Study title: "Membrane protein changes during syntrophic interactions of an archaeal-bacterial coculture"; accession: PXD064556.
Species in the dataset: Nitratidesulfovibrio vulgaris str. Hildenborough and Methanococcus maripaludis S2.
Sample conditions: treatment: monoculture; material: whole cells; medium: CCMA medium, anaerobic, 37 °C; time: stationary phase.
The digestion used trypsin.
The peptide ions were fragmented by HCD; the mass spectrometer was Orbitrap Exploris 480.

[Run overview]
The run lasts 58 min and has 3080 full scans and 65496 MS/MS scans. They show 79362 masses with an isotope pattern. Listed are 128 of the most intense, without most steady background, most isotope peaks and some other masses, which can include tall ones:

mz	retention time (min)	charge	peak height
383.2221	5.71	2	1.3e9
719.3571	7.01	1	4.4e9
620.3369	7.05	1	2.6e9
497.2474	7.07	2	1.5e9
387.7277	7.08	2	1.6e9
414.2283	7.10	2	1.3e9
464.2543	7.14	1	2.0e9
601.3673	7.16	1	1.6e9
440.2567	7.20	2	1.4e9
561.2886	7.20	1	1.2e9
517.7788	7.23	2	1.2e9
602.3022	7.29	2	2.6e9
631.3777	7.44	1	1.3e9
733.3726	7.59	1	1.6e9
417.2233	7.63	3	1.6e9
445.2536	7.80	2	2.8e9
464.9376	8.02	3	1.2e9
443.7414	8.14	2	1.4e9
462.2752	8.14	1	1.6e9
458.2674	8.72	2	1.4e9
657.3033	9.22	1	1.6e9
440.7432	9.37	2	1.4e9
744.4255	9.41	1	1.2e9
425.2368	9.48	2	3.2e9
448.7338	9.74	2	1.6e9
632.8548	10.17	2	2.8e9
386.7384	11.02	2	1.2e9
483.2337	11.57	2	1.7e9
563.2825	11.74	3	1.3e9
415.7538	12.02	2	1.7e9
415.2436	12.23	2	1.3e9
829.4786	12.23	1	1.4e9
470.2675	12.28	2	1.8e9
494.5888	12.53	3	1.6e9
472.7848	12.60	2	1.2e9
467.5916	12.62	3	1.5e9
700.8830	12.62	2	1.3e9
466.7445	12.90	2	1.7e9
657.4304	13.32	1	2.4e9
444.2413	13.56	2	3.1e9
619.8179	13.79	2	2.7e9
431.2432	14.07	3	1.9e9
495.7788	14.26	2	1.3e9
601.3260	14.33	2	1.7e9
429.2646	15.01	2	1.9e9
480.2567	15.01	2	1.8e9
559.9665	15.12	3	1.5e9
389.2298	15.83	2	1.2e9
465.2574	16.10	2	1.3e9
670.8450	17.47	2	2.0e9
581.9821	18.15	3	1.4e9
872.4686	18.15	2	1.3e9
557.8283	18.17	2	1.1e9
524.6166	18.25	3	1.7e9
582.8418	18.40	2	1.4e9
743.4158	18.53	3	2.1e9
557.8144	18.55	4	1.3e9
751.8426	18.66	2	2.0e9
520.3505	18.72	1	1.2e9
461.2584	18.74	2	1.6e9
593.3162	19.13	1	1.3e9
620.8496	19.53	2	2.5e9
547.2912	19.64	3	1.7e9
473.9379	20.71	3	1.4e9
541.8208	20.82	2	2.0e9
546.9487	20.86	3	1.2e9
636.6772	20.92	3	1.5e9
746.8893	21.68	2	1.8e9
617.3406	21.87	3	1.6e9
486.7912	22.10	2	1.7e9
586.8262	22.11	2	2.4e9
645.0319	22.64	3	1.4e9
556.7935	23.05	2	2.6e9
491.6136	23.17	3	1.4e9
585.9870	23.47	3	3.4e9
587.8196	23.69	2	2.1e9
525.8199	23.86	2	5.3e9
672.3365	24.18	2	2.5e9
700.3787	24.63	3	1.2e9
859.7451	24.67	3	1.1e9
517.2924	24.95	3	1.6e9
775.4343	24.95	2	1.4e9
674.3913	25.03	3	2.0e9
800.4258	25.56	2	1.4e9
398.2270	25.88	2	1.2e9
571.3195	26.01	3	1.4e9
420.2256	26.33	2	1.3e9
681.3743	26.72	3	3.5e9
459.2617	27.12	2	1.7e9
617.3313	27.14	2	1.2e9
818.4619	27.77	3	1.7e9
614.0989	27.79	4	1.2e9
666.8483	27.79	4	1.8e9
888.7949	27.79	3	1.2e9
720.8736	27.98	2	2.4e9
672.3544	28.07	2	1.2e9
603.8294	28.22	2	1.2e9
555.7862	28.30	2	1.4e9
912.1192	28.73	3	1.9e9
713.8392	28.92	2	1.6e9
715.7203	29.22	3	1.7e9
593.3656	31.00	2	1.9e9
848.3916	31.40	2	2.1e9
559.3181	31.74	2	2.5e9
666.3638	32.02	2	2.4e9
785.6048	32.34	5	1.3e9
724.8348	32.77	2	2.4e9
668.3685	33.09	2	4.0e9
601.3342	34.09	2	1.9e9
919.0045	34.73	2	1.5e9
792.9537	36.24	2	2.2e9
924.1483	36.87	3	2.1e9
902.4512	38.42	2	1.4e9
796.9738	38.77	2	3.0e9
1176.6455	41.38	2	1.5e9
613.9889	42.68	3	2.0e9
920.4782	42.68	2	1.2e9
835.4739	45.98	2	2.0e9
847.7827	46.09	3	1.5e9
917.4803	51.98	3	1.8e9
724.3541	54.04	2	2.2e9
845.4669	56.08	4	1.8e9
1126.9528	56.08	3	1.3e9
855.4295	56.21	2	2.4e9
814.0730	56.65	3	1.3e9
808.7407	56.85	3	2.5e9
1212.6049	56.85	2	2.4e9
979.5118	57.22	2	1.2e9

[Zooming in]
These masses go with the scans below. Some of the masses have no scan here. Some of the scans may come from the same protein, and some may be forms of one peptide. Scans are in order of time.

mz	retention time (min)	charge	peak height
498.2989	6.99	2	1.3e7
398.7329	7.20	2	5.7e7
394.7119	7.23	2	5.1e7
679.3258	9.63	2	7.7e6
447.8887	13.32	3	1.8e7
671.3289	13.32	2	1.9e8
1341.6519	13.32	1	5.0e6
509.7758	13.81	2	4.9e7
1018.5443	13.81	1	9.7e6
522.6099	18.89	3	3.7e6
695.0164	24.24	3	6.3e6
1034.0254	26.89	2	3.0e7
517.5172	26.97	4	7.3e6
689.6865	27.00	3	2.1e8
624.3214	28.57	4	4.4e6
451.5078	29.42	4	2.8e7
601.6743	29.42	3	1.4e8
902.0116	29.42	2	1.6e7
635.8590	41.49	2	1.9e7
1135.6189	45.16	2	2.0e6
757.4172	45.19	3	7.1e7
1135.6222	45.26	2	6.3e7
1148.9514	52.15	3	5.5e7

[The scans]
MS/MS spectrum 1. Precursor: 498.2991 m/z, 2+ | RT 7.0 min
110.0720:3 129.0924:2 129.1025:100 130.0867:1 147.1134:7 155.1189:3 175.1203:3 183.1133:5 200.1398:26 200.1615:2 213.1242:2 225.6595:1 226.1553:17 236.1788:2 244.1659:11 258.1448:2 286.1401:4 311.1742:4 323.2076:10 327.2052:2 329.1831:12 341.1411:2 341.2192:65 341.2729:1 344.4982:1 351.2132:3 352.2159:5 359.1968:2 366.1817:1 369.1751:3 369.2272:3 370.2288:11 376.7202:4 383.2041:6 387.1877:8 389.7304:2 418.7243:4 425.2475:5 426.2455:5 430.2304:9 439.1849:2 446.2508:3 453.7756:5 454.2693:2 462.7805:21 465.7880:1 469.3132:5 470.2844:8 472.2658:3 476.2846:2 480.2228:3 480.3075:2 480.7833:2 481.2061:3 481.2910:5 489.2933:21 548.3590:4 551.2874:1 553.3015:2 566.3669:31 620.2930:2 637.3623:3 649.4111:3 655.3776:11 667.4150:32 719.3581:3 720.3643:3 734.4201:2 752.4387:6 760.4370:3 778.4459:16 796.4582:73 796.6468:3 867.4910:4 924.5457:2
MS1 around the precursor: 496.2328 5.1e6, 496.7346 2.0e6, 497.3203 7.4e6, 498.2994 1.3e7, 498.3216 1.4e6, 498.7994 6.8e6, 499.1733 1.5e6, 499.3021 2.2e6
Best hit: AKETPKPPK
Confidence in the match: 99%
From: 5,10-methenyltetrahydromethanopterin hydrogenase (hmd, Q6M0Z1)
Fragment assignments:
129.1025	y1-H2O
130.0867	y1-NH3
147.1134	y1
183.1133	b2-NH3
200.1398	b2
226.1553	y2-H2O
244.1659	y2
258.1448	int KE
311.1742	b3-H2O
323.2076	y3-H2O
327.2052	int TPK
329.1831	b3
341.2192	y3
376.7202	b7++
389.7304	y7-H2O++
425.2475	b8++
430.2304	b4
453.7756	y8-H2O++
454.2693	y8-NH3++
462.7805	y8++
469.3132	y4
489.2933	precursor-H2O++
566.3669	y5
637.3623	b6-H2O
649.4111	y6-H2O
655.3776	b6
667.4150	y6
734.4201	b7-H2O
752.4387	b7
778.4459	y7-H2O
796.4582	y7
924.5457	y8

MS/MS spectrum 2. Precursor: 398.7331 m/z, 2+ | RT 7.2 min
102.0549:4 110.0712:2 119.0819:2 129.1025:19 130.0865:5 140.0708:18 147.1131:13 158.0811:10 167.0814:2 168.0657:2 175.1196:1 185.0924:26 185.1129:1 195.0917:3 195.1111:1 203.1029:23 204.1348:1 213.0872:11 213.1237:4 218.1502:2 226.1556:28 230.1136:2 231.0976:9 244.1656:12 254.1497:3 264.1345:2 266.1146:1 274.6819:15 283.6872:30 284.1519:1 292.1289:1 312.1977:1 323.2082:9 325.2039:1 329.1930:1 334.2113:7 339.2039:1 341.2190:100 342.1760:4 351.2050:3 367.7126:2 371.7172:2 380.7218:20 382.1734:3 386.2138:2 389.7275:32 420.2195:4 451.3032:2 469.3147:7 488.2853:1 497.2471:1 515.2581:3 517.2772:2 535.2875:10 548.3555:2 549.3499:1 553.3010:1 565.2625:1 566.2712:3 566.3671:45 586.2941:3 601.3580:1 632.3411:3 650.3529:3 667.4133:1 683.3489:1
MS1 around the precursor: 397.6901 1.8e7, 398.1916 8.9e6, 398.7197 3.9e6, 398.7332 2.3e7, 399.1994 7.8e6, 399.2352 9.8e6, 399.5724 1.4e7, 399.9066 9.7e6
Relative to scan 1, the neutral mass is about 199.13 Da lighter. The peaks in common include scan 1's y1, y2, y3, y4, y5 and y6. Shifted by that mass: scan 1's b4 to 231.0976 (b2 here), b7 to 553.3010 (b5 here).
Best hit: ETPKPPK
Confidence in the match: 99%
From: 5,10-methenyltetrahydromethanopterin hydrogenase (hmd, Q6M0Z1)
Fragment assignments:
102.0549	a1
129.1025	y1-H2O
130.0865	y1-NH3
147.1131	y1
195.1111	int PP
203.1029	a2
213.0872	b2-H2O
226.1556	y2-H2O
231.0976	b2
244.1656	y2
283.6872	y5++
323.2082	y3-H2O
325.2039	y6-H2O++
334.2113	y6++
341.2190	y3
389.7275	precursor-H2O++
451.3032	y4-H2O
469.3147	y4
535.2875	b5-H2O
553.3010	b5
566.3671	y5
632.3411	b6-H2O
650.3529	b6
667.4133	y6

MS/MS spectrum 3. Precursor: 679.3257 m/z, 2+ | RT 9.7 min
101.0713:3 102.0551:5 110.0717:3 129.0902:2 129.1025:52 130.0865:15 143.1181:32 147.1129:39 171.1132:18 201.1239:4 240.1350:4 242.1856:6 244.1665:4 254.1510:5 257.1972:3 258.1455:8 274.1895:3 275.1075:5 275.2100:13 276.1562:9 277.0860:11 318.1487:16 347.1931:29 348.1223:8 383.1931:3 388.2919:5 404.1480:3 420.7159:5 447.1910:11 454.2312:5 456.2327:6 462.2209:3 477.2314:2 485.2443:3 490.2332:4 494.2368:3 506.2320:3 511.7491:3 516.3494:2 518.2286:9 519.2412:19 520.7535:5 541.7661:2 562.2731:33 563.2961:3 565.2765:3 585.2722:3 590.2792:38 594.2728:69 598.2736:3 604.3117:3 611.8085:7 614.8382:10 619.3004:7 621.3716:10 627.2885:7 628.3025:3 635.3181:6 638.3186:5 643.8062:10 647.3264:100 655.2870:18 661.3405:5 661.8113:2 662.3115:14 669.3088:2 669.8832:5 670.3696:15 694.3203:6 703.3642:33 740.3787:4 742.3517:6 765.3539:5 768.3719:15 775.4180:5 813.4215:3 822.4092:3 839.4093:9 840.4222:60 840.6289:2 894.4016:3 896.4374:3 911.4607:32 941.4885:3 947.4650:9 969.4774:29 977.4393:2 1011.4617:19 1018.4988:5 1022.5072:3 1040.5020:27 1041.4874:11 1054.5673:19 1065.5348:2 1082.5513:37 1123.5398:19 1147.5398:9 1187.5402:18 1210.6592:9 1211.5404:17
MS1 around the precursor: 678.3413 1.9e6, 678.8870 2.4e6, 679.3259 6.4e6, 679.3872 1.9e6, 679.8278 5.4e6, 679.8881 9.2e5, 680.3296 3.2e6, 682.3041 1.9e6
Best hit: AVM(+15.99)EAHLAGDAEK
Confidence in the match: 99%
From: 5,10-methenyltetrahydromethanopterin hydrogenase (hmd, Q6M0Z1)
Fragment assignments:
102.0551	immonium E
110.0717	immonium H
129.1025	y1-H2O
130.0865	y1-NH3
143.1181	a2
147.1129	y1
171.1132	b2
254.1510	b3-CH4SO
258.1455	y2-H2O
276.1562	y2
277.0860	int M(+15.99)E
318.1487	b3
347.1931	y3
348.1223	int M(+15.99)EA
383.1931	b4-CH4SO
420.7159	y8++
447.1910	b4
454.2312	b5-CH4SO
456.2327	y9++
462.2209	y4
490.2332	a5
506.2320	b10++
511.7491	y10-H2O++
518.2286	b5
519.2412	y5
520.7535	y10++
562.2731	y11-CH4SO++
585.2722	y11-H2O++
590.2792	y6
594.2728	y11++
611.8085	y12-CH4SO++
627.2885	a6
643.8062	y12++
647.3264	precursor-CH4SO++
655.2870	b6
703.3642	y7
740.3787	a7
768.3719	b7
822.4092	y8-H2O
839.4093	b8
840.4222	y8
896.4374	b9
911.4607	y9
947.4650	b10-CH4SO
1011.4617	b10
1018.4988	b11-CH4SO
1040.5020	y10
1123.5398	y11-CH4SO
1147.5398	b12-CH4SO
1187.5402	y11
1211.5404	b12
Probably mixed in: DINRENVQIKK, charge 2, m/z 678.89; its peaks: y2 275.2100, y3 388.2919, y4 516.3494, b5 628.3025, b6 742.3517, b8 969.4774, b10 1210.6592

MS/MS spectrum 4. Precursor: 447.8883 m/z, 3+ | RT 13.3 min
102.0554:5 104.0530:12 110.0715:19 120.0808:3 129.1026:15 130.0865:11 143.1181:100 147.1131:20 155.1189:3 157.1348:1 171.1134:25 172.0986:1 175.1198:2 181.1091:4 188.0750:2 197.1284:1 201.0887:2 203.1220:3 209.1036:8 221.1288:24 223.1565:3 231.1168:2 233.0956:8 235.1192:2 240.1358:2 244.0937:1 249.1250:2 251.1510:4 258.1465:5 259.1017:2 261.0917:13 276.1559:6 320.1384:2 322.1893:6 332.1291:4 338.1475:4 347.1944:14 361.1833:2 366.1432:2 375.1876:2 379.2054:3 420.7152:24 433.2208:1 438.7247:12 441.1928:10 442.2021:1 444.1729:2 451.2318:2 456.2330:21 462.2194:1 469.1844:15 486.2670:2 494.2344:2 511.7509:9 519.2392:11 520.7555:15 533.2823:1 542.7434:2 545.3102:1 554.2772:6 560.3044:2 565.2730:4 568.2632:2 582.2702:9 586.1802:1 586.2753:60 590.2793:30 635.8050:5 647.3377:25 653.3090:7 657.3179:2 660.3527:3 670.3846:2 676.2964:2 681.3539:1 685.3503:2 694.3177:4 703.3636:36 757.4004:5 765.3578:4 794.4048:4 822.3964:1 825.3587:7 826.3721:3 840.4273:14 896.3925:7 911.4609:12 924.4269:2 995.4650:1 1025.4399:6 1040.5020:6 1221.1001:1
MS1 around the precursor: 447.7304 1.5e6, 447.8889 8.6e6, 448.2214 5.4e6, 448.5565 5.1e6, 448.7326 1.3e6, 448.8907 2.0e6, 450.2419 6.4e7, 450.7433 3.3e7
Against scan 3, this peptide measures about 15.99 Da lighter. The peaks in common include that scan's y6, y7, y8, y8++, y9, y9++, y10 and y10++. Moved by the same mass, divided by the ion's charge: scan 3's b10 to 995.4650, y11++ to 586.2753, y12++ to 635.8050.
Best hit: AVMEAHLAGDAEK
Confidence in the match: 99%
From: 5,10-methenyltetrahydromethanopterin hydrogenase (hmd, Q6M0Z1)
Fragment assignments:
102.0554	immonium E
104.0530	immonium M
110.0715	immonium H
129.1026	y1-H2O
130.0865	y1-NH3
143.1181	a2
147.1131	y1
171.1134	b2
181.1091	int AH-CO
201.0887	int EA
203.1220	int VM-CO
209.1036	int AH
223.1565	int HL-CO
231.1168	int VM
233.0956	int ME-CO
244.0937	int AGD
251.1510	int HL
258.1465	y2-H2O
261.0917	int ME
276.1559	y2
320.1384	int EAH-H2O
322.1893	int AHL
332.1291	int MEA
338.1475	int EAH
347.1944	y3
420.7152	y8++
451.2318	int EAHL
456.2330	y9++
462.2194	y4
469.1844	int MEAH
511.7509	y10-H2O++
519.2392	y5
520.7555	y10++
586.2753	y11++
590.2793	y6
635.8050	y12++
685.3503	y7-H2O
703.3636	y7
840.4273	y8
911.4609	y9
995.4650	b10
1040.5020	y10

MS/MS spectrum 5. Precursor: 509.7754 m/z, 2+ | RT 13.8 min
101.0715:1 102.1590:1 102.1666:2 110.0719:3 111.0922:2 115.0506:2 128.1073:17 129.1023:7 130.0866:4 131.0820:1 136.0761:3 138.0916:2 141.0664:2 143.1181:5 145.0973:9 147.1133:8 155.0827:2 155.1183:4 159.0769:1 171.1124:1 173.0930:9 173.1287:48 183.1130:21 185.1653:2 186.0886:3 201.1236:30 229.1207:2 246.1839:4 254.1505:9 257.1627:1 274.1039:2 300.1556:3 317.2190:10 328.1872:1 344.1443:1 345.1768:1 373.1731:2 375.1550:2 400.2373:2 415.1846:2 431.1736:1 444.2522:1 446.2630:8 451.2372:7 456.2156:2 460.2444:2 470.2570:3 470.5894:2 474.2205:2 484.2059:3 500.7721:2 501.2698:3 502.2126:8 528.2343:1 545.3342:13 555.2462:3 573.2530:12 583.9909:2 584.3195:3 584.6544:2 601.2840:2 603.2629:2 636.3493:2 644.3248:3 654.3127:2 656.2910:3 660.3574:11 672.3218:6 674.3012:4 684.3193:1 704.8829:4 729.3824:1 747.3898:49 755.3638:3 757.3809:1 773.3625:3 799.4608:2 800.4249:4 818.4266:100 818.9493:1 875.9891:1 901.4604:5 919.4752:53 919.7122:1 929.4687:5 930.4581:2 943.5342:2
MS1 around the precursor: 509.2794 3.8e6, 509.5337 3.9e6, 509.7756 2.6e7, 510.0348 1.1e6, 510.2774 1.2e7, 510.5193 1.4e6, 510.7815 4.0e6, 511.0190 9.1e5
Best hit: VTASDVEAVK
Confidence in the match: 99%
From: 5,10-methenyltetrahydromethanopterin hydrogenase (hmd, Q6M0Z1)
Fragment assignments:
129.1023	y1-H2O
130.0866	y1-NH3
131.0820	int AS-CO
141.0664	int AS-H2O
143.1181	int AV-CO
145.0973	int TA-CO
147.1133	y1
155.0827	int TA-H2O
159.0769	int AS
171.1124	int AV
173.0930	int TA
173.1287	a2
183.1130	b2-H2O
201.1236	b2
229.1207	int VE
246.1839	y2
254.1505	b3-H2O
274.1039	int ASD
300.1556	int VEA
317.2190	y3
344.1443	int DVE
373.1731	int ASDV
375.1550	int TASD
415.1846	int DVEA
446.2630	y4
451.2372	y9-H2O++
460.2444	y9++
474.2205	b5
500.7721	precursor-H2O++
545.3342	y5
660.3574	y6
684.3193	b7-H2O
729.3824	y7-H2O
747.3898	y7
755.3638	b8-H2O
773.3625	b8
818.4266	y8
901.4604	y9-H2O
919.4752	y9

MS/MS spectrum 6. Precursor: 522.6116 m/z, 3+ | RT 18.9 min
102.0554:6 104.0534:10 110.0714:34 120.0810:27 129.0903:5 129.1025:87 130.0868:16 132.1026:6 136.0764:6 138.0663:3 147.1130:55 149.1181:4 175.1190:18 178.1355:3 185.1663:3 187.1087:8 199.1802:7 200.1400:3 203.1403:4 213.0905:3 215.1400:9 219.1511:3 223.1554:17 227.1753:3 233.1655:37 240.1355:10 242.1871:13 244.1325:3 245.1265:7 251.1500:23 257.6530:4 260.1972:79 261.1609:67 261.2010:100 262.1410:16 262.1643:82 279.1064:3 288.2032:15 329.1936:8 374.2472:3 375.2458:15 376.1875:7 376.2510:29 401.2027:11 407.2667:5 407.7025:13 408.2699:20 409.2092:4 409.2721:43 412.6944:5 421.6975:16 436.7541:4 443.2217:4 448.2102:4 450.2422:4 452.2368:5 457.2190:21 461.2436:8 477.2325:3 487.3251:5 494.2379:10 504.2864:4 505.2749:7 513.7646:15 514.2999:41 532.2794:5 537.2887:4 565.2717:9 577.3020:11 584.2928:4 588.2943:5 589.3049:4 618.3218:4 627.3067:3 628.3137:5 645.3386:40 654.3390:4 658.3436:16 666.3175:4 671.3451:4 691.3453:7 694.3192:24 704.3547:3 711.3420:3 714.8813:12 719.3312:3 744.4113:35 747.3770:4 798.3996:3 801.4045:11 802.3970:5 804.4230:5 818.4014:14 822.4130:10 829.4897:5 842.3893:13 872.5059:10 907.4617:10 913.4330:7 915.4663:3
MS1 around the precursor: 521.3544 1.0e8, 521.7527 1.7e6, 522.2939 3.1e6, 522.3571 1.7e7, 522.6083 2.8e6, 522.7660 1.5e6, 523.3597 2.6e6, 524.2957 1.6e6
Best hit: HLAGDAEKVMPEIR
Confidence in the match: 99%
From: 5,10-methenyltetrahydromethanopterin hydrogenase (hmd, Q6M0Z1)
Fragment assignments:
102.0554	immonium E
104.0534	immonium M
110.0714	immonium H
175.1190	y1
223.1554	a2
251.1500	b2
257.6530	y4++
288.2032	y2
436.7541	y7++
452.2368	b9-H2O++
461.2436	b9++
494.2379	b5
514.2999	y4
565.2717	b6
628.3137	y5-NH3
645.3386	y5
658.3436	y12++
666.3175	a7
694.3192	b7
714.8813	y13++
744.4113	y6
822.4130	b8
872.5059	y7

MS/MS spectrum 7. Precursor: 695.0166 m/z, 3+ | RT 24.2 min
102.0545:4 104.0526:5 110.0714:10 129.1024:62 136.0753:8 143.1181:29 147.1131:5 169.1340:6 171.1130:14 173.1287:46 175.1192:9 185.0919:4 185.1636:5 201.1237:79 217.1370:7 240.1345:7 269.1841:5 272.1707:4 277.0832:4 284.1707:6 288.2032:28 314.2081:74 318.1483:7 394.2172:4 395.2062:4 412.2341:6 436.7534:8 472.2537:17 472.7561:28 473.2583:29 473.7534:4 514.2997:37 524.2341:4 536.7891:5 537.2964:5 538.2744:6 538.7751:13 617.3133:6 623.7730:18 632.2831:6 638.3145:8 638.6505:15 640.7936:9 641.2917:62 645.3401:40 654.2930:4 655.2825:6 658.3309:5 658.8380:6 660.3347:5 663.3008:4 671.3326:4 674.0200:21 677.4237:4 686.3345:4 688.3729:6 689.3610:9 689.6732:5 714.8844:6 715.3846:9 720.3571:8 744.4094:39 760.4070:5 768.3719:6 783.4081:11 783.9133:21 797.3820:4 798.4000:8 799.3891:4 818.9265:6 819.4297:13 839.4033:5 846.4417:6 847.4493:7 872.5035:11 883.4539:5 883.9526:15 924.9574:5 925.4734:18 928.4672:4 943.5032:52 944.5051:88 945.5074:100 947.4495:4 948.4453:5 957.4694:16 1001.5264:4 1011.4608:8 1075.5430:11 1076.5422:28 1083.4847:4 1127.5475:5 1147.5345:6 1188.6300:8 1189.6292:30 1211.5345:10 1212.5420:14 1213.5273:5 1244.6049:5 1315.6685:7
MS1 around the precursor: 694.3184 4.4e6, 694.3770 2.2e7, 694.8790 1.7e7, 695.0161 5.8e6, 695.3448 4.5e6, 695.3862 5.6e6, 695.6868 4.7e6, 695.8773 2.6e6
Against scan 3, the neutral mass is about 725.39 Da heavier. Shared peaks include that scan's b2, b3, b6, b7, b8, b10 and b12. Shifted by that mass, divided by the ion's charge: scan 3's y1 to 872.5035 (y7 here), y6 to 1315.6685 (y12 here), y8++ to 783.4081 (y14++ here), y9++ to 818.9265 (y15++ here), y10++ to 883.4539 (y16++ here).
Best hit: AVM(+15.99)EAHLAGDAEKVMPEIR
Confidence in the match: 99%
From: 5,10-methenyltetrahydromethanopterin hydrogenase (hmd, Q6M0Z1)
Fragment assignments:
102.0545	immonium E
104.0526	immonium M
110.0714	immonium H
143.1181	a2
171.1130	b2
175.1192	y1
288.2032	y2
318.1483	b3
436.7534	y7++
514.2997	y4
536.7891	y9++
638.3145	y17+++
638.6505	y17+++ iso1
645.3401	y5
655.2825	b6
658.3309	y12++
658.8380	y12++ iso1
671.3326	y18+++
714.8844	y13++
715.3846	y13++ iso1
744.4094	y6
768.3719	b7
783.4081	y14++
818.9265	y15++
839.4033	b8
872.5035	y7
883.4539	y16++
948.4453	y17-NH3++
1011.4608	b10
1147.5345	b12-CH4SO
1211.5345	b12
1212.5420	b12 iso1
1315.6685	y12

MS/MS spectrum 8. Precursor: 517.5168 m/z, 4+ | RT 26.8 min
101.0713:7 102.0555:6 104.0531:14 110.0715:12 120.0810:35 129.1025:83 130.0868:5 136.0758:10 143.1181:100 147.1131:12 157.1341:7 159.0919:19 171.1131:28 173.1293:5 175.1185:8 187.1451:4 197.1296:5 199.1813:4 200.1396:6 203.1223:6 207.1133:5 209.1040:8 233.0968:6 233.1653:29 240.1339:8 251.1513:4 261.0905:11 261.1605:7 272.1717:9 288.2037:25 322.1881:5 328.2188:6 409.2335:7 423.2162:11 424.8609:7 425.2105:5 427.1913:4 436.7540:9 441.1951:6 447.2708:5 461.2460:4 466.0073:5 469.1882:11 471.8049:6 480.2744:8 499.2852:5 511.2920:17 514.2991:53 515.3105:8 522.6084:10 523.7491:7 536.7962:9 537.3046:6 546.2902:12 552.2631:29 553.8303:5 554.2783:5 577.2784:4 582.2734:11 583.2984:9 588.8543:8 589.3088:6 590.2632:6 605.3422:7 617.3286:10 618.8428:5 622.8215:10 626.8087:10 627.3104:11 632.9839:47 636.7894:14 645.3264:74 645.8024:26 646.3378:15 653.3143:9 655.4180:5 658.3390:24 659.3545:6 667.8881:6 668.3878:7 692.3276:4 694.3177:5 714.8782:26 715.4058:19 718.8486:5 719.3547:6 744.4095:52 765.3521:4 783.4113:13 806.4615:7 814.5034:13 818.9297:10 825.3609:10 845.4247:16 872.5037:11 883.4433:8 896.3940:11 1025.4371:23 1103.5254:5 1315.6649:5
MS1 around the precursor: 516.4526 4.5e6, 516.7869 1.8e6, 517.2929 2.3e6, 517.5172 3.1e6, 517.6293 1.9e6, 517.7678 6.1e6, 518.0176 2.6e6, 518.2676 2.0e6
Compared with scan 7, the neutral mass is about 15.99 Da lighter. The peaks in common include scan 7's y7++, y9++, y12, y12++, y13++, y14++, y15++ and y16++. Moved by the same mass, divided by the ion's charge: that scan's y17+++ to 632.9839.
Best hit: AVMEAHLAGDAEKVMPEIR
Confidence in the match: 99%
From: 5,10-methenyltetrahydromethanopterin hydrogenase (hmd, Q6M0Z1)
Fragment assignments:
102.0555	immonium E
104.0531	immonium M
110.0715	immonium H
143.1181	a2
171.1131	b2
175.1185	y1
209.1040	int AH
233.0968	int ME-CO
251.1513	int HL
261.0905	int ME
288.2037	y2
322.1881	int AHL
436.7540	y7++
469.1882	int MEAH
514.2991	y4
522.6084	y14+++
536.7962	y9++
546.2902	y15+++
589.3088	y16+++
622.8215	y11++
632.9839	y17+++
653.3143	b13-H2O++
658.3390	y12++
714.8782	y13++
744.4095	y6
783.4113	y14++
818.9297	y15++
872.5037	y7
883.4433	y16++
1315.6649	y12

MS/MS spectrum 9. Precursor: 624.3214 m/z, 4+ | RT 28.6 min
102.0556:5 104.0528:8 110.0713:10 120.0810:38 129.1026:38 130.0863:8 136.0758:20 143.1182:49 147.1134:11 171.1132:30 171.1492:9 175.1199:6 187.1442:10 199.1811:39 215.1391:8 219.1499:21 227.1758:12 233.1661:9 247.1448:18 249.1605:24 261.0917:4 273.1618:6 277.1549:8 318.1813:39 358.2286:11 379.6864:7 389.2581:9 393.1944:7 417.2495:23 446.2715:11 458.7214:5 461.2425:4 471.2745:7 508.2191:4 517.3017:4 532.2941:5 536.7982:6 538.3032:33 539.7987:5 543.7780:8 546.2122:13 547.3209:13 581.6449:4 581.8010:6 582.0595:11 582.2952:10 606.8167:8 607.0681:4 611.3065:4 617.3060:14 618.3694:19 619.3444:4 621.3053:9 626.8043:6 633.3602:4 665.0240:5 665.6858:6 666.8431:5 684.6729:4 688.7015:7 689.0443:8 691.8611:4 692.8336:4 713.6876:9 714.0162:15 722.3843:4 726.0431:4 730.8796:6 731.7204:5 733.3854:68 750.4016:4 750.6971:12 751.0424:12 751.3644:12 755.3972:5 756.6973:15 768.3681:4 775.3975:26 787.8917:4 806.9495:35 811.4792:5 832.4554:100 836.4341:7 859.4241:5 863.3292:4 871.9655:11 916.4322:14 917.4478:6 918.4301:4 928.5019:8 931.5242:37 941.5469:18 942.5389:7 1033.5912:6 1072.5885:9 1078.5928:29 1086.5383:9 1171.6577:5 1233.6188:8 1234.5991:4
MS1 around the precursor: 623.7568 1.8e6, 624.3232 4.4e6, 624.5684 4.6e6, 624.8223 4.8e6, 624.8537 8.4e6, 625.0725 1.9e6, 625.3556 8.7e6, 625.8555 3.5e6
Relative to scan 8, the neutral mass is about 427.22 Da heavier. Recurring here: scan 8's b2. Shifted by that mass, divided by the ion's charge: that scan's y11++ to 836.4341 (y15++ here), y12++ to 871.9655 (y16++ here), y13++ to 928.5019 (y17++ here), y14+++ to 665.0240 (y18+++ here), y15+++ to 688.7015 (y19+++ here).
Best hit: AVMEAHLAGDAEKVMPEIREAVK
Confidence in the match: 90%
From: 5,10-methenyltetrahydromethanopterin hydrogenase (hmd, Q6M0Z1)
Fragment assignments:
102.0556	immonium E
104.0528	immonium M
110.0713	immonium H
129.1026	y1-H2O
130.0863	y1-NH3
143.1182	a2
147.1134	y1
171.1132	b2
358.2286	y6++
471.2745	y8++
536.7982	y9++
581.6449	y16+++
581.8010	y21++++
619.3444	y17+++
665.0240	y18+++
688.7015	y19+++
731.7204	y20+++
768.3681	b15-H2O++
775.3975	y21+++
836.4341	y15++
871.9655	y16++
928.5019	y17++
941.5469	y8
1072.5885	y9
1171.6577	y10

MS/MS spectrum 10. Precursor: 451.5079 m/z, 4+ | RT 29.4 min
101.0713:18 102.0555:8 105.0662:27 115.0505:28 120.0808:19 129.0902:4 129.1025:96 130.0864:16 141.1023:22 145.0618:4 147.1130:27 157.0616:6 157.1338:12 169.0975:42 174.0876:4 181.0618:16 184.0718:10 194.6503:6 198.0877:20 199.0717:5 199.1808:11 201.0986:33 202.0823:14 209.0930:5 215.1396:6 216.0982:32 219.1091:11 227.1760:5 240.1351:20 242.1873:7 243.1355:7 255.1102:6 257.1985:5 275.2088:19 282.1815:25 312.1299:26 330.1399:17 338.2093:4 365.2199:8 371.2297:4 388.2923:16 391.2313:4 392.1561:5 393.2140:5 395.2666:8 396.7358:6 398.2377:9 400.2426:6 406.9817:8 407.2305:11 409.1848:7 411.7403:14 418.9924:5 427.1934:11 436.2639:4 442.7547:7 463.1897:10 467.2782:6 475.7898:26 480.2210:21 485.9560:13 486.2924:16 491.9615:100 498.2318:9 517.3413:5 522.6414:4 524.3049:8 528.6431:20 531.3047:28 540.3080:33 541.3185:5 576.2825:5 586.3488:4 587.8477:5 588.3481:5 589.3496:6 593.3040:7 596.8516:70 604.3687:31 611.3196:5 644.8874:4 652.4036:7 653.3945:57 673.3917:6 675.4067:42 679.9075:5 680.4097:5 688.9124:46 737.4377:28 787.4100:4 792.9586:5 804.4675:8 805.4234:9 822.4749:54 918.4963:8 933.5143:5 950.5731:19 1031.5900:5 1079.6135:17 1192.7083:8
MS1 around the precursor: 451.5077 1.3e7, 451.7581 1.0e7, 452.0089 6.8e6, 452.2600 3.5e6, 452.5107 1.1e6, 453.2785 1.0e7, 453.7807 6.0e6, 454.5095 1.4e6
Best hit: GGSQPAIIEKFASEIKK
Confidence in the match: 99%
From: 5,10-methenyltetrahydromethanopterin hydrogenase (hmd, Q6M0Z1)
Fragment assignments:
101.0713	immonium Q
102.0555	immonium E
115.0505	b2
120.0808	immonium F
129.1025	y1-H2O
130.0864	y1-NH3
141.1023	int PA-CO
145.0618	int GS
147.1130	y1
169.0975	int PA
174.0876	a3
184.0718	b3-H2O
194.6503	y3++
198.0877	int SQ-H2O
199.1808	int II-CO
202.0823	b3
215.1396	int IE-CO
216.0982	int SQ
227.1760	int II
242.1873	int IK
243.1355	int IE
257.1985	y2-H2O
275.2088	y2
282.1815	int PAI
312.1299	b4-H2O
330.1399	b4
338.2093	y6++
371.2297	int IEK
388.2923	y3
395.2666	int PAII
398.2377	y10+++
409.1848	b5-H2O
411.7403	y7++
427.1934	b5
467.2782	y8-NH3++
475.7898	y8++
480.2210	b6-H2O
491.9615	y13+++
498.2318	b6
517.3413	y4
531.3047	y9-H2O++
540.3080	y9++
587.8477	y10-H2O++
588.3481	y10-H2O++ iso1
593.3040	b7-H2O
596.8516	y10++
604.3687	y5
611.3196	b7
644.8874	y11-NH3++
652.4036	int PAIIEK
653.3945	y11++
675.4067	y6
679.9075	y12-H2O++
680.4097	y12-H2O++ iso1
688.9124	y12++
737.4377	y13++
792.9586	y14-NH3++
804.4675	y7-H2O
822.4749	y7
950.5731	y8
1079.6135	y9
1192.7083	y10

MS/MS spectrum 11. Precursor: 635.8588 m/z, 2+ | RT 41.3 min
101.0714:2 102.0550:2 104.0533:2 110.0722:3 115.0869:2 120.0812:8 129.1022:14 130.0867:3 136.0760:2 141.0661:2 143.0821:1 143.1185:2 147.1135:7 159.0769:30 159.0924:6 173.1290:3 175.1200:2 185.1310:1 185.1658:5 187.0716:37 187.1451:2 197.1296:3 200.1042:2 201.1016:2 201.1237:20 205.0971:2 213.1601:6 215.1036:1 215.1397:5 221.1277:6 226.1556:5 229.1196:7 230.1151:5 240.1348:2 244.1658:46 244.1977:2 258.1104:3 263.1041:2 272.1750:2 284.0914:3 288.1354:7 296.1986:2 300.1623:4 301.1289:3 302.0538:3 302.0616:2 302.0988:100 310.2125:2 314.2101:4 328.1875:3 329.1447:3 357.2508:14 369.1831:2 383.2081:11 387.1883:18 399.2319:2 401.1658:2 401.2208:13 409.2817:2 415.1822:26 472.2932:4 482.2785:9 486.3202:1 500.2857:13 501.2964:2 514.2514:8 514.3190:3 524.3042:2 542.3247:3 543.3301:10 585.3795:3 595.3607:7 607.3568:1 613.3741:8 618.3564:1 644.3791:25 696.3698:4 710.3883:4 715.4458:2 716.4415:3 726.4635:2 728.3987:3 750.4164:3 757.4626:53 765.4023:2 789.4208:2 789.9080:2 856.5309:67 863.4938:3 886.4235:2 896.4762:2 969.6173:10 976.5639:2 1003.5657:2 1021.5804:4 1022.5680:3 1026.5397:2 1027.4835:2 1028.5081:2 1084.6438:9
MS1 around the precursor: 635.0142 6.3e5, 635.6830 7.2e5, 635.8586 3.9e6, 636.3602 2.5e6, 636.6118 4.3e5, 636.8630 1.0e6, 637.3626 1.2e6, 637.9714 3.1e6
Best hit: DADIVITWLPK
Confidence in the match: 99%
From: 5,10-methenyltetrahydromethanopterin hydrogenase (hmd, Q6M0Z1)
Fragment assignments:
129.1022	y1-H2O
130.0867	y1-NH3
147.1135	y1
159.0769	a2
159.0924	immonium W
185.1658	int IV-CO
187.0716	b2
187.1451	int IT-CO
197.1296	int IT-H2O
201.1237	int DI-CO
213.1601	int IV
215.1397	int IT
226.1556	y2-H2O
229.1196	int DI
244.1658	y2
284.0914	b3-H2O
288.1354	int TW
296.1986	int VIT-H2O
302.0988	b3
314.2101	int VIT
328.1875	int DIV
357.2508	y3
383.2081	int ITW-H2O
387.1883	a4
401.2208	int ITW
415.1822	b4
500.2857	int VITW
514.2514	b5
543.3301	y4
644.3791	y5
757.4626	y6
856.5309	y7
969.6173	y8
1084.6438	y9

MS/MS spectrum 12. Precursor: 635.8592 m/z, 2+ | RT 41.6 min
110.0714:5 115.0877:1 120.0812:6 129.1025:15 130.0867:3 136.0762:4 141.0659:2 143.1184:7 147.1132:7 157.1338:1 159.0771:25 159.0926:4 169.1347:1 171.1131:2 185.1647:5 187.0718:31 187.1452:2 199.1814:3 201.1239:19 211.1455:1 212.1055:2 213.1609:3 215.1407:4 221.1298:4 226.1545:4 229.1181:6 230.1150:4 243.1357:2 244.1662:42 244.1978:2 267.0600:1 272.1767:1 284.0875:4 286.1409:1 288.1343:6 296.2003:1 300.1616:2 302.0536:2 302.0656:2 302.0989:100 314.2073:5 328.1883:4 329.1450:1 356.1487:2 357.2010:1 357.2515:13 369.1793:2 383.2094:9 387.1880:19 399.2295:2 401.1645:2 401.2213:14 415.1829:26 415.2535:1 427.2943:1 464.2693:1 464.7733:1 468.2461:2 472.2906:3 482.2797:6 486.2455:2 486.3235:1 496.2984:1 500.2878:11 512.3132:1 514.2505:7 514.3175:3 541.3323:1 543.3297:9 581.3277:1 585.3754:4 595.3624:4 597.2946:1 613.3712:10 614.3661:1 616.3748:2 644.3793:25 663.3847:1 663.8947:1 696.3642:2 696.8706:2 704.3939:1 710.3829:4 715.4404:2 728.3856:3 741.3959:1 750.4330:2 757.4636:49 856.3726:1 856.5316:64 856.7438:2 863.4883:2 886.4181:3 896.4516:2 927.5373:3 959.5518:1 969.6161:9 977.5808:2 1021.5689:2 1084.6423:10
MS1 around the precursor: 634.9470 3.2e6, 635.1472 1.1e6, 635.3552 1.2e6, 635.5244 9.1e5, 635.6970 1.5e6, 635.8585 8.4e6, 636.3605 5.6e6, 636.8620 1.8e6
The same precursor as scan 11 and at about the same time. The peaks in common include that scan's y2, y3, y4, y5, y6, y7, y8 and y9.
Best hit: DADIVITWLPK
Confidence in the match: 99%
From: 5,10-methenyltetrahydromethanopterin hydrogenase (hmd, Q6M0Z1)
Fragment assignments:
129.1025	y1-H2O
130.0867	y1-NH3
147.1132	y1
159.0771	a2
159.0926	immonium W
185.1647	int IV-CO
187.0718	b2
187.1452	int IT-CO
201.1239	int DI-CO
211.1455	int LP
213.1609	int IV
215.1407	int IT
226.1545	y2-H2O
229.1181	int DI
244.1662	y2
284.0875	b3-H2O
288.1343	int TW
296.2003	int VIT-H2O
302.0989	b3
314.2073	int VIT
328.1883	int DIV
357.2515	y3
383.2094	int ITW-H2O
387.1880	a4
401.2213	int ITW
415.1829	b4
427.2943	int IVIT
500.2878	int VITW
514.2505	b5
543.3297	y4
644.3793	y5
728.3856	b7
757.4636	y6
856.5316	y7
896.4516	b8-H2O
969.6161	y8
1084.6423	y9

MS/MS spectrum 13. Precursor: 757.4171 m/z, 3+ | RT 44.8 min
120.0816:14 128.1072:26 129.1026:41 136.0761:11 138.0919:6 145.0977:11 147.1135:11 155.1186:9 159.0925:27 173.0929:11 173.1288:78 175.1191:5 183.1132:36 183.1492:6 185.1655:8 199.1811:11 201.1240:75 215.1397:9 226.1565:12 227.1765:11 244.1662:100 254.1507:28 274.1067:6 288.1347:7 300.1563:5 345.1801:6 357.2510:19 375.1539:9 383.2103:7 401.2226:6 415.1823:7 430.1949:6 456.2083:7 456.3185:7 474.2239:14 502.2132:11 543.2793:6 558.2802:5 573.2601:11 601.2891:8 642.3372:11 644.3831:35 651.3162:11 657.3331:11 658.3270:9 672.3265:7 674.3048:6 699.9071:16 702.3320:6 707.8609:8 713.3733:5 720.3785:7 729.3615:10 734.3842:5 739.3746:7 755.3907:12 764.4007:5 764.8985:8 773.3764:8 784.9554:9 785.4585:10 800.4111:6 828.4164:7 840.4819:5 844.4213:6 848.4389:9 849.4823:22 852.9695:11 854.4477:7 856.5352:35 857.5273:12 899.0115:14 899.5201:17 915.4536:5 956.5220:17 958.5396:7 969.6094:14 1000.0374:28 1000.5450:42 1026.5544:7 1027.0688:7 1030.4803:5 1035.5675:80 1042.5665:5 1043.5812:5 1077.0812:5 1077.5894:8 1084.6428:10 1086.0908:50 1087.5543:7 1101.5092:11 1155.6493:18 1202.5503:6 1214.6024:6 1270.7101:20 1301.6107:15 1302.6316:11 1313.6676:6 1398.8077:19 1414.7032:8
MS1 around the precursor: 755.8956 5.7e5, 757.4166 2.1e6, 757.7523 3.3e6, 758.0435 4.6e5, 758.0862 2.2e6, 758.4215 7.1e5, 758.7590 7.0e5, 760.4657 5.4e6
Relative to scan 12, the neutral mass is about 999.53 Da heavier. The peaks in common include that scan's y1, y2, y3, y5, y7, y8 and y9. Shifted by that mass: that scan's b3 to 1301.6107 (b13 here), b4 to 1414.7032 (b14 here).
Best hit: VTASDVEAVKDADIVITWLPK
Confidence in the match: 99%
From: 5,10-methenyltetrahydromethanopterin hydrogenase (hmd, Q6M0Z1)
Fragment assignments:
129.1026	y1-H2O
145.0977	int TA-CO
147.1135	y1
159.0925	immonium W
173.0929	int TA
173.1288	a2
183.1132	b2-H2O
201.1240	b2
215.1397	int IT
226.1565	y2-H2O
244.1662	y2
254.1507	b3-H2O
274.1067	int ASD
288.1347	int TW
300.1563	int VEA
357.2510	y3
375.1539	int TASD
383.2103	int ITW-H2O
401.2226	int ITW
415.1823	int DVEA
430.1949	int KDAD
456.2083	b5-H2O
474.2239	b5
558.2802	b11++
644.3831	y5
651.3162	b13++
699.9071	y12++
702.3320	b7
707.8609	b14++
773.3764	b8
784.9554	y14++
785.4585	y14++ iso1
840.4819	y15-H2O++
849.4823	y15++
856.5352	y7
899.0115	y16++
899.5201	y16++ iso1
956.5220	y17++
969.6094	y8
1000.0374	y18++
1000.5450	b10
1026.5544	y19-H2O++
1035.5675	y19++
1077.0812	y20-H2O++
1077.5894	y20-NH3++
1084.6428	y9
1086.0908	y20++
1270.7101	y11
1301.6107	b13
1398.8077	y12
1414.7032	b14

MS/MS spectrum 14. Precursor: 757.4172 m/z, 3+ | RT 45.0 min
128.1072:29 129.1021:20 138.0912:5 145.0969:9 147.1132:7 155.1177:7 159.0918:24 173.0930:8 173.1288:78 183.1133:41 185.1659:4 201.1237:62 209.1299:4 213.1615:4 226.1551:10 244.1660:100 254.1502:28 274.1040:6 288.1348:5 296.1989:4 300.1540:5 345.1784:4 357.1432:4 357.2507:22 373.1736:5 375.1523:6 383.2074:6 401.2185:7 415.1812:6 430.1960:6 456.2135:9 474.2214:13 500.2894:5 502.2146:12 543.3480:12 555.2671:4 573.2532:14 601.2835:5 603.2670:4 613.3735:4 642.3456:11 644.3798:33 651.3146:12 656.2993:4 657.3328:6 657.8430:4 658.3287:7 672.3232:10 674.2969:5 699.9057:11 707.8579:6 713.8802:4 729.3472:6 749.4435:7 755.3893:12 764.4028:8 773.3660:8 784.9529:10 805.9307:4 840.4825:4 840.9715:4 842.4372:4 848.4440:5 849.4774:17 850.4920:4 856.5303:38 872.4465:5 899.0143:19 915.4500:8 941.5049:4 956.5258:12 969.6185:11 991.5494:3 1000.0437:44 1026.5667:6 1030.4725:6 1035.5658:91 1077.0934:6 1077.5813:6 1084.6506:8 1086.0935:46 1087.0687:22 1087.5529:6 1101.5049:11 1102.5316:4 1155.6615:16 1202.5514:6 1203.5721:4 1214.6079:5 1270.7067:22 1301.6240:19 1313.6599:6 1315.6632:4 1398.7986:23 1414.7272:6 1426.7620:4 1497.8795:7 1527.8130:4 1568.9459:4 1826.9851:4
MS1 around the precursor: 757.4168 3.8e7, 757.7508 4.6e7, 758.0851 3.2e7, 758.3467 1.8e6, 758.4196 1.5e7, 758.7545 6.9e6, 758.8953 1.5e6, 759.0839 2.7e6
The same precursor as scan 13 and at about the same time. Recurring here: that scan's y12++, y14++, y15++, y16++, y17++, y18++, y19++ and y20++.
Best hit: VTASDVEAVKDADIVITWLPK
Confidence in the match: 99%
From: 5,10-methenyltetrahydromethanopterin hydrogenase (hmd, Q6M0Z1)
Fragment assignments:
129.1021	y1-H2O
145.0969	int TA-CO
147.1132	y1
159.0918	immonium W
173.0930	int TA
173.1288	a2
183.1133	b2-H2O
185.1659	int IV-CO
201.1237	b2
213.1615	int IV
226.1551	y2-H2O
244.1660	y2
254.1502	b3-H2O
274.1040	int ASD
288.1348	int TW
300.1540	int VEA
357.2507	y3
373.1736	int ASDV
375.1523	int TASD
383.2074	int ITW-H2O
401.2185	int ITW
415.1812	int DVEA
430.1960	int KDAD
456.2135	b5-H2O
474.2214	b5
500.2894	int VITW
644.3798	y5
651.3146	b13++
699.9057	y12++
707.8579	b14++
749.4435	y13++
773.3660	b8
784.9529	y14++
840.4825	y15-H2O++
840.9715	y15-NH3++
849.4774	y15++
856.5303	y7
872.4465	b9
899.0143	y16++
956.5258	y17++
969.6185	y8
1000.0437	y18++
1026.5667	y19-H2O++
1035.5658	y19++
1077.0934	y20-H2O++
1077.5813	y20-NH3++
1084.6506	y9
1086.0935	y20++
1270.7067	y11
1301.6240	b13
1398.7986	y12
1414.7272	b14
1497.8795	y13

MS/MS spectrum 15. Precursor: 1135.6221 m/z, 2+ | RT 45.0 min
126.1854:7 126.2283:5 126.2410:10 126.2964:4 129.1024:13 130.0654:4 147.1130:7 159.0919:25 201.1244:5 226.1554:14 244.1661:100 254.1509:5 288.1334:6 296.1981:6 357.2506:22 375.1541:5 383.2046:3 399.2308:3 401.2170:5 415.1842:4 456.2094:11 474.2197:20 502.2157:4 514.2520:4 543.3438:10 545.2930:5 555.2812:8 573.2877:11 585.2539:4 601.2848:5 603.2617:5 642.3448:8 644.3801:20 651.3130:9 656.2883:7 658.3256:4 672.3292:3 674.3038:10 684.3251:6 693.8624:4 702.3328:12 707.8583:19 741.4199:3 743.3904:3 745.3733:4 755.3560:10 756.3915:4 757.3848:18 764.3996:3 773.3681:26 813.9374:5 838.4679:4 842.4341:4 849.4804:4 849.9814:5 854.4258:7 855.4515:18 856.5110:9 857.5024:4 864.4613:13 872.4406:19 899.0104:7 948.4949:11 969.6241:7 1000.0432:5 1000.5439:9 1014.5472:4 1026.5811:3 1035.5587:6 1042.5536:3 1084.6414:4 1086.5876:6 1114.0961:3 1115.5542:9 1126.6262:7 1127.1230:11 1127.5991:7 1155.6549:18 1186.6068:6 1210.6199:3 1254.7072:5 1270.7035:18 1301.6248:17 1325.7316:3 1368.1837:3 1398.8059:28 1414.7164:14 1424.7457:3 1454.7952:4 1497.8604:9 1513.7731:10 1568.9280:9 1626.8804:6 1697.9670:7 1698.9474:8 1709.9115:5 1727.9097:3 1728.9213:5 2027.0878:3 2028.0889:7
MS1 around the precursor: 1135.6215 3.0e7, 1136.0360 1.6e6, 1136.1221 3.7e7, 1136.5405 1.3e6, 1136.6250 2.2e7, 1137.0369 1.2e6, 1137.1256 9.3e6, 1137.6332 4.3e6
Same neutral mass as scan 14, in a different charge state and at about the same time. Shared peaks include scan 14's y9, y11, y12, y13, y15++, y16++, y18++ and y19++.
Best hit: VTASDVEAVKDADIVITWLPK
Confidence in the match: 99%
From: 5,10-methenyltetrahydromethanopterin hydrogenase (hmd, Q6M0Z1)
Fragment assignments:
129.1024	y1-H2O
147.1130	y1
159.0919	immonium W
201.1244	b2
226.1554	y2-H2O
244.1661	y2
254.1509	b3-H2O
288.1334	int TW
357.2506	y3
375.1541	int TASD
401.2170	int ITW
415.1842	int DVEA
456.2094	b5-H2O
474.2197	b5
545.2930	a6
555.2812	b6-H2O
573.2877	b6
644.3801	y5
651.3130	b13++
684.3251	b7-H2O
702.3328	b7
707.8583	b14++
745.3733	a8
755.3560	b8-H2O
757.3848	b15++
773.3681	b8
813.9374	b16++
849.4804	y15++
849.9814	y15++ iso1
854.4258	b9-H2O
855.4515	b17-H2O++
864.4613	b17++
872.4406	b9
899.0104	y16++
948.4949	b18-H2O++
969.6241	y8
1000.0432	y18++
1000.5439	b10
1035.5587	y19++
1084.6414	y9
1115.5542	b11
1126.6262	precursor-H2O++
1127.1230	precursor-NH3++
1186.6068	b12
1270.7035	y11
1301.6248	b13
1398.8059	y12
1414.7164	b14
1497.8604	y13
1513.7731	b15
1568.9280	y14
1626.8804	b16
1697.9670	y15
1709.9115	b17-H2O
1727.9097	b17
1728.9213	b17 iso1
2027.0878	b19
2028.0889	b19 iso1

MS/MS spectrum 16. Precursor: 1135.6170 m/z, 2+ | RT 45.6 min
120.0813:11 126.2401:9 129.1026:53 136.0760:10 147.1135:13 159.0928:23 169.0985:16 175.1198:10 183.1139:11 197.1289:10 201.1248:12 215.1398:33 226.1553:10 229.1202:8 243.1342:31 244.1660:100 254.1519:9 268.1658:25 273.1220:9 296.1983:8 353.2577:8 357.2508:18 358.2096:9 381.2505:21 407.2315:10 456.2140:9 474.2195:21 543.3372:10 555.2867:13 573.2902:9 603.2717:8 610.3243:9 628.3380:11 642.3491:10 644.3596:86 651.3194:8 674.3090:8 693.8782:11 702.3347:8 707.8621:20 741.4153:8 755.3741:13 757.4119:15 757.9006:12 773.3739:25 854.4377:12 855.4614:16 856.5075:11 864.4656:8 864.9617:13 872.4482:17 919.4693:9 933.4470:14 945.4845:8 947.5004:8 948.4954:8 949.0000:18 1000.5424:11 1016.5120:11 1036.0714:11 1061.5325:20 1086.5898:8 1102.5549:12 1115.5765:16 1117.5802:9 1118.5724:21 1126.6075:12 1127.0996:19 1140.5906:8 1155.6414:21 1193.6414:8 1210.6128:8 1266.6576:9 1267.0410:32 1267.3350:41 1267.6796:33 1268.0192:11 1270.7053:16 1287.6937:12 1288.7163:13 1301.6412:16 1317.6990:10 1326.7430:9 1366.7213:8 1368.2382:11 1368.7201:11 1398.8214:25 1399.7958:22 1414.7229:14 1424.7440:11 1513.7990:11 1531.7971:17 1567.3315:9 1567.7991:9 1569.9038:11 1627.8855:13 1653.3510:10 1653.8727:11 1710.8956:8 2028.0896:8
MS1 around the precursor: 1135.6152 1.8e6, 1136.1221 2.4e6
Same neutral mass as scan 13, at another charge. Recurring here: scan 13's b13++, b14, b14++, y1, y2, y3, y11 and y12.
Best hit: VTASDVEAVKDADIVITWLPK
Confidence in the match: 99%
From: 5,10-methenyltetrahydromethanopterin hydrogenase (hmd, Q6M0Z1)
Fragment assignments:
129.1026	y1-H2O
147.1135	y1
159.0928	immonium W
183.1139	b2-H2O
201.1248	b2
226.1553	y2-H2O
244.1660	y2
254.1519	b3-H2O
357.2508	y3
456.2140	b5-H2O
474.2195	b5
543.3372	y4
555.2867	b6-H2O
573.2902	b6
651.3194	b13++
702.3347	b7
707.8621	b14++
755.3741	b8-H2O
757.4119	b15++
773.3739	b8
854.4377	b9-H2O
855.4614	b17-H2O++
864.4656	b17++
864.9617	b17++ iso1
872.4482	b9
948.4954	b18-H2O++
949.0000	b18-NH3++
1000.5424	b10
1115.5765	b11
1126.6075	precursor-H2O++
1127.0996	precursor-NH3++
1270.7053	y11
1301.6412	b13
1398.8214	y12
1414.7229	b14
1513.7990	b15
1710.8956	b17-NH3

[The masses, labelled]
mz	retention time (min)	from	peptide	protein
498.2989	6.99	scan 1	AKETPKPPK	hmd
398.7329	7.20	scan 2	ETPKPPK	hmd
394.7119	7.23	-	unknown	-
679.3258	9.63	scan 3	AVM(+15.99)EAHLAGDAEK	hmd
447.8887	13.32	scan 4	AVMEAHLAGDAEK	hmd
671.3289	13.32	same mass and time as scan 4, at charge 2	AVMEAHLAGDAEK	hmd
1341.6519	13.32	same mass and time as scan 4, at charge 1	AVMEAHLAGDAEK	hmd
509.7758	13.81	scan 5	VTASDVEAVK	hmd
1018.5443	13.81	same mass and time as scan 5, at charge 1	VTASDVEAVK	hmd
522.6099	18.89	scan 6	HLAGDAEKVMPEIR	hmd
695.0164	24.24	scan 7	AVM(+15.99)EAHLAGDAEKVMPEIR	hmd
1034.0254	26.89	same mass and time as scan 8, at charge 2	AVMEAHLAGDAEKVMPEIR	hmd
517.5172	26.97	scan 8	AVMEAHLAGDAEKVMPEIR	hmd
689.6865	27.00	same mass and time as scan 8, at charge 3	AVMEAHLAGDAEKVMPEIR	hmd
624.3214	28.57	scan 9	AVMEAHLAGDAEKVMPEIREAVK	hmd
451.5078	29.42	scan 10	GGSQPAIIEKFASEIKK	hmd
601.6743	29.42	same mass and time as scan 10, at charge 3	GGSQPAIIEKFASEIKK	hmd
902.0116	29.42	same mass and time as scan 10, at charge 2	GGSQPAIIEKFASEIKK	hmd
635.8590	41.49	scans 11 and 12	DADIVITWLPK	hmd
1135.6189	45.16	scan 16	VTASDVEAVKDADIVITWLPK	hmd
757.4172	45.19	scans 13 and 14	VTASDVEAVKDADIVITWLPK	hmd
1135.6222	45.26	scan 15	VTASDVEAVKDADIVITWLPK	hmd
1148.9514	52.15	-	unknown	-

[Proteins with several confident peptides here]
- Scans 1, 2, 3, 4, 5, 6, 7, 8, 9, 10, 11, 12, 13, 14, 15 and 16: 10 peptides of 5,10-methenyltetrahydromethanopterin hydrogenase (hmd, Q6M0Z1). These scans cover residues 83-105, 108-116 and 131-168 of its 354 residues.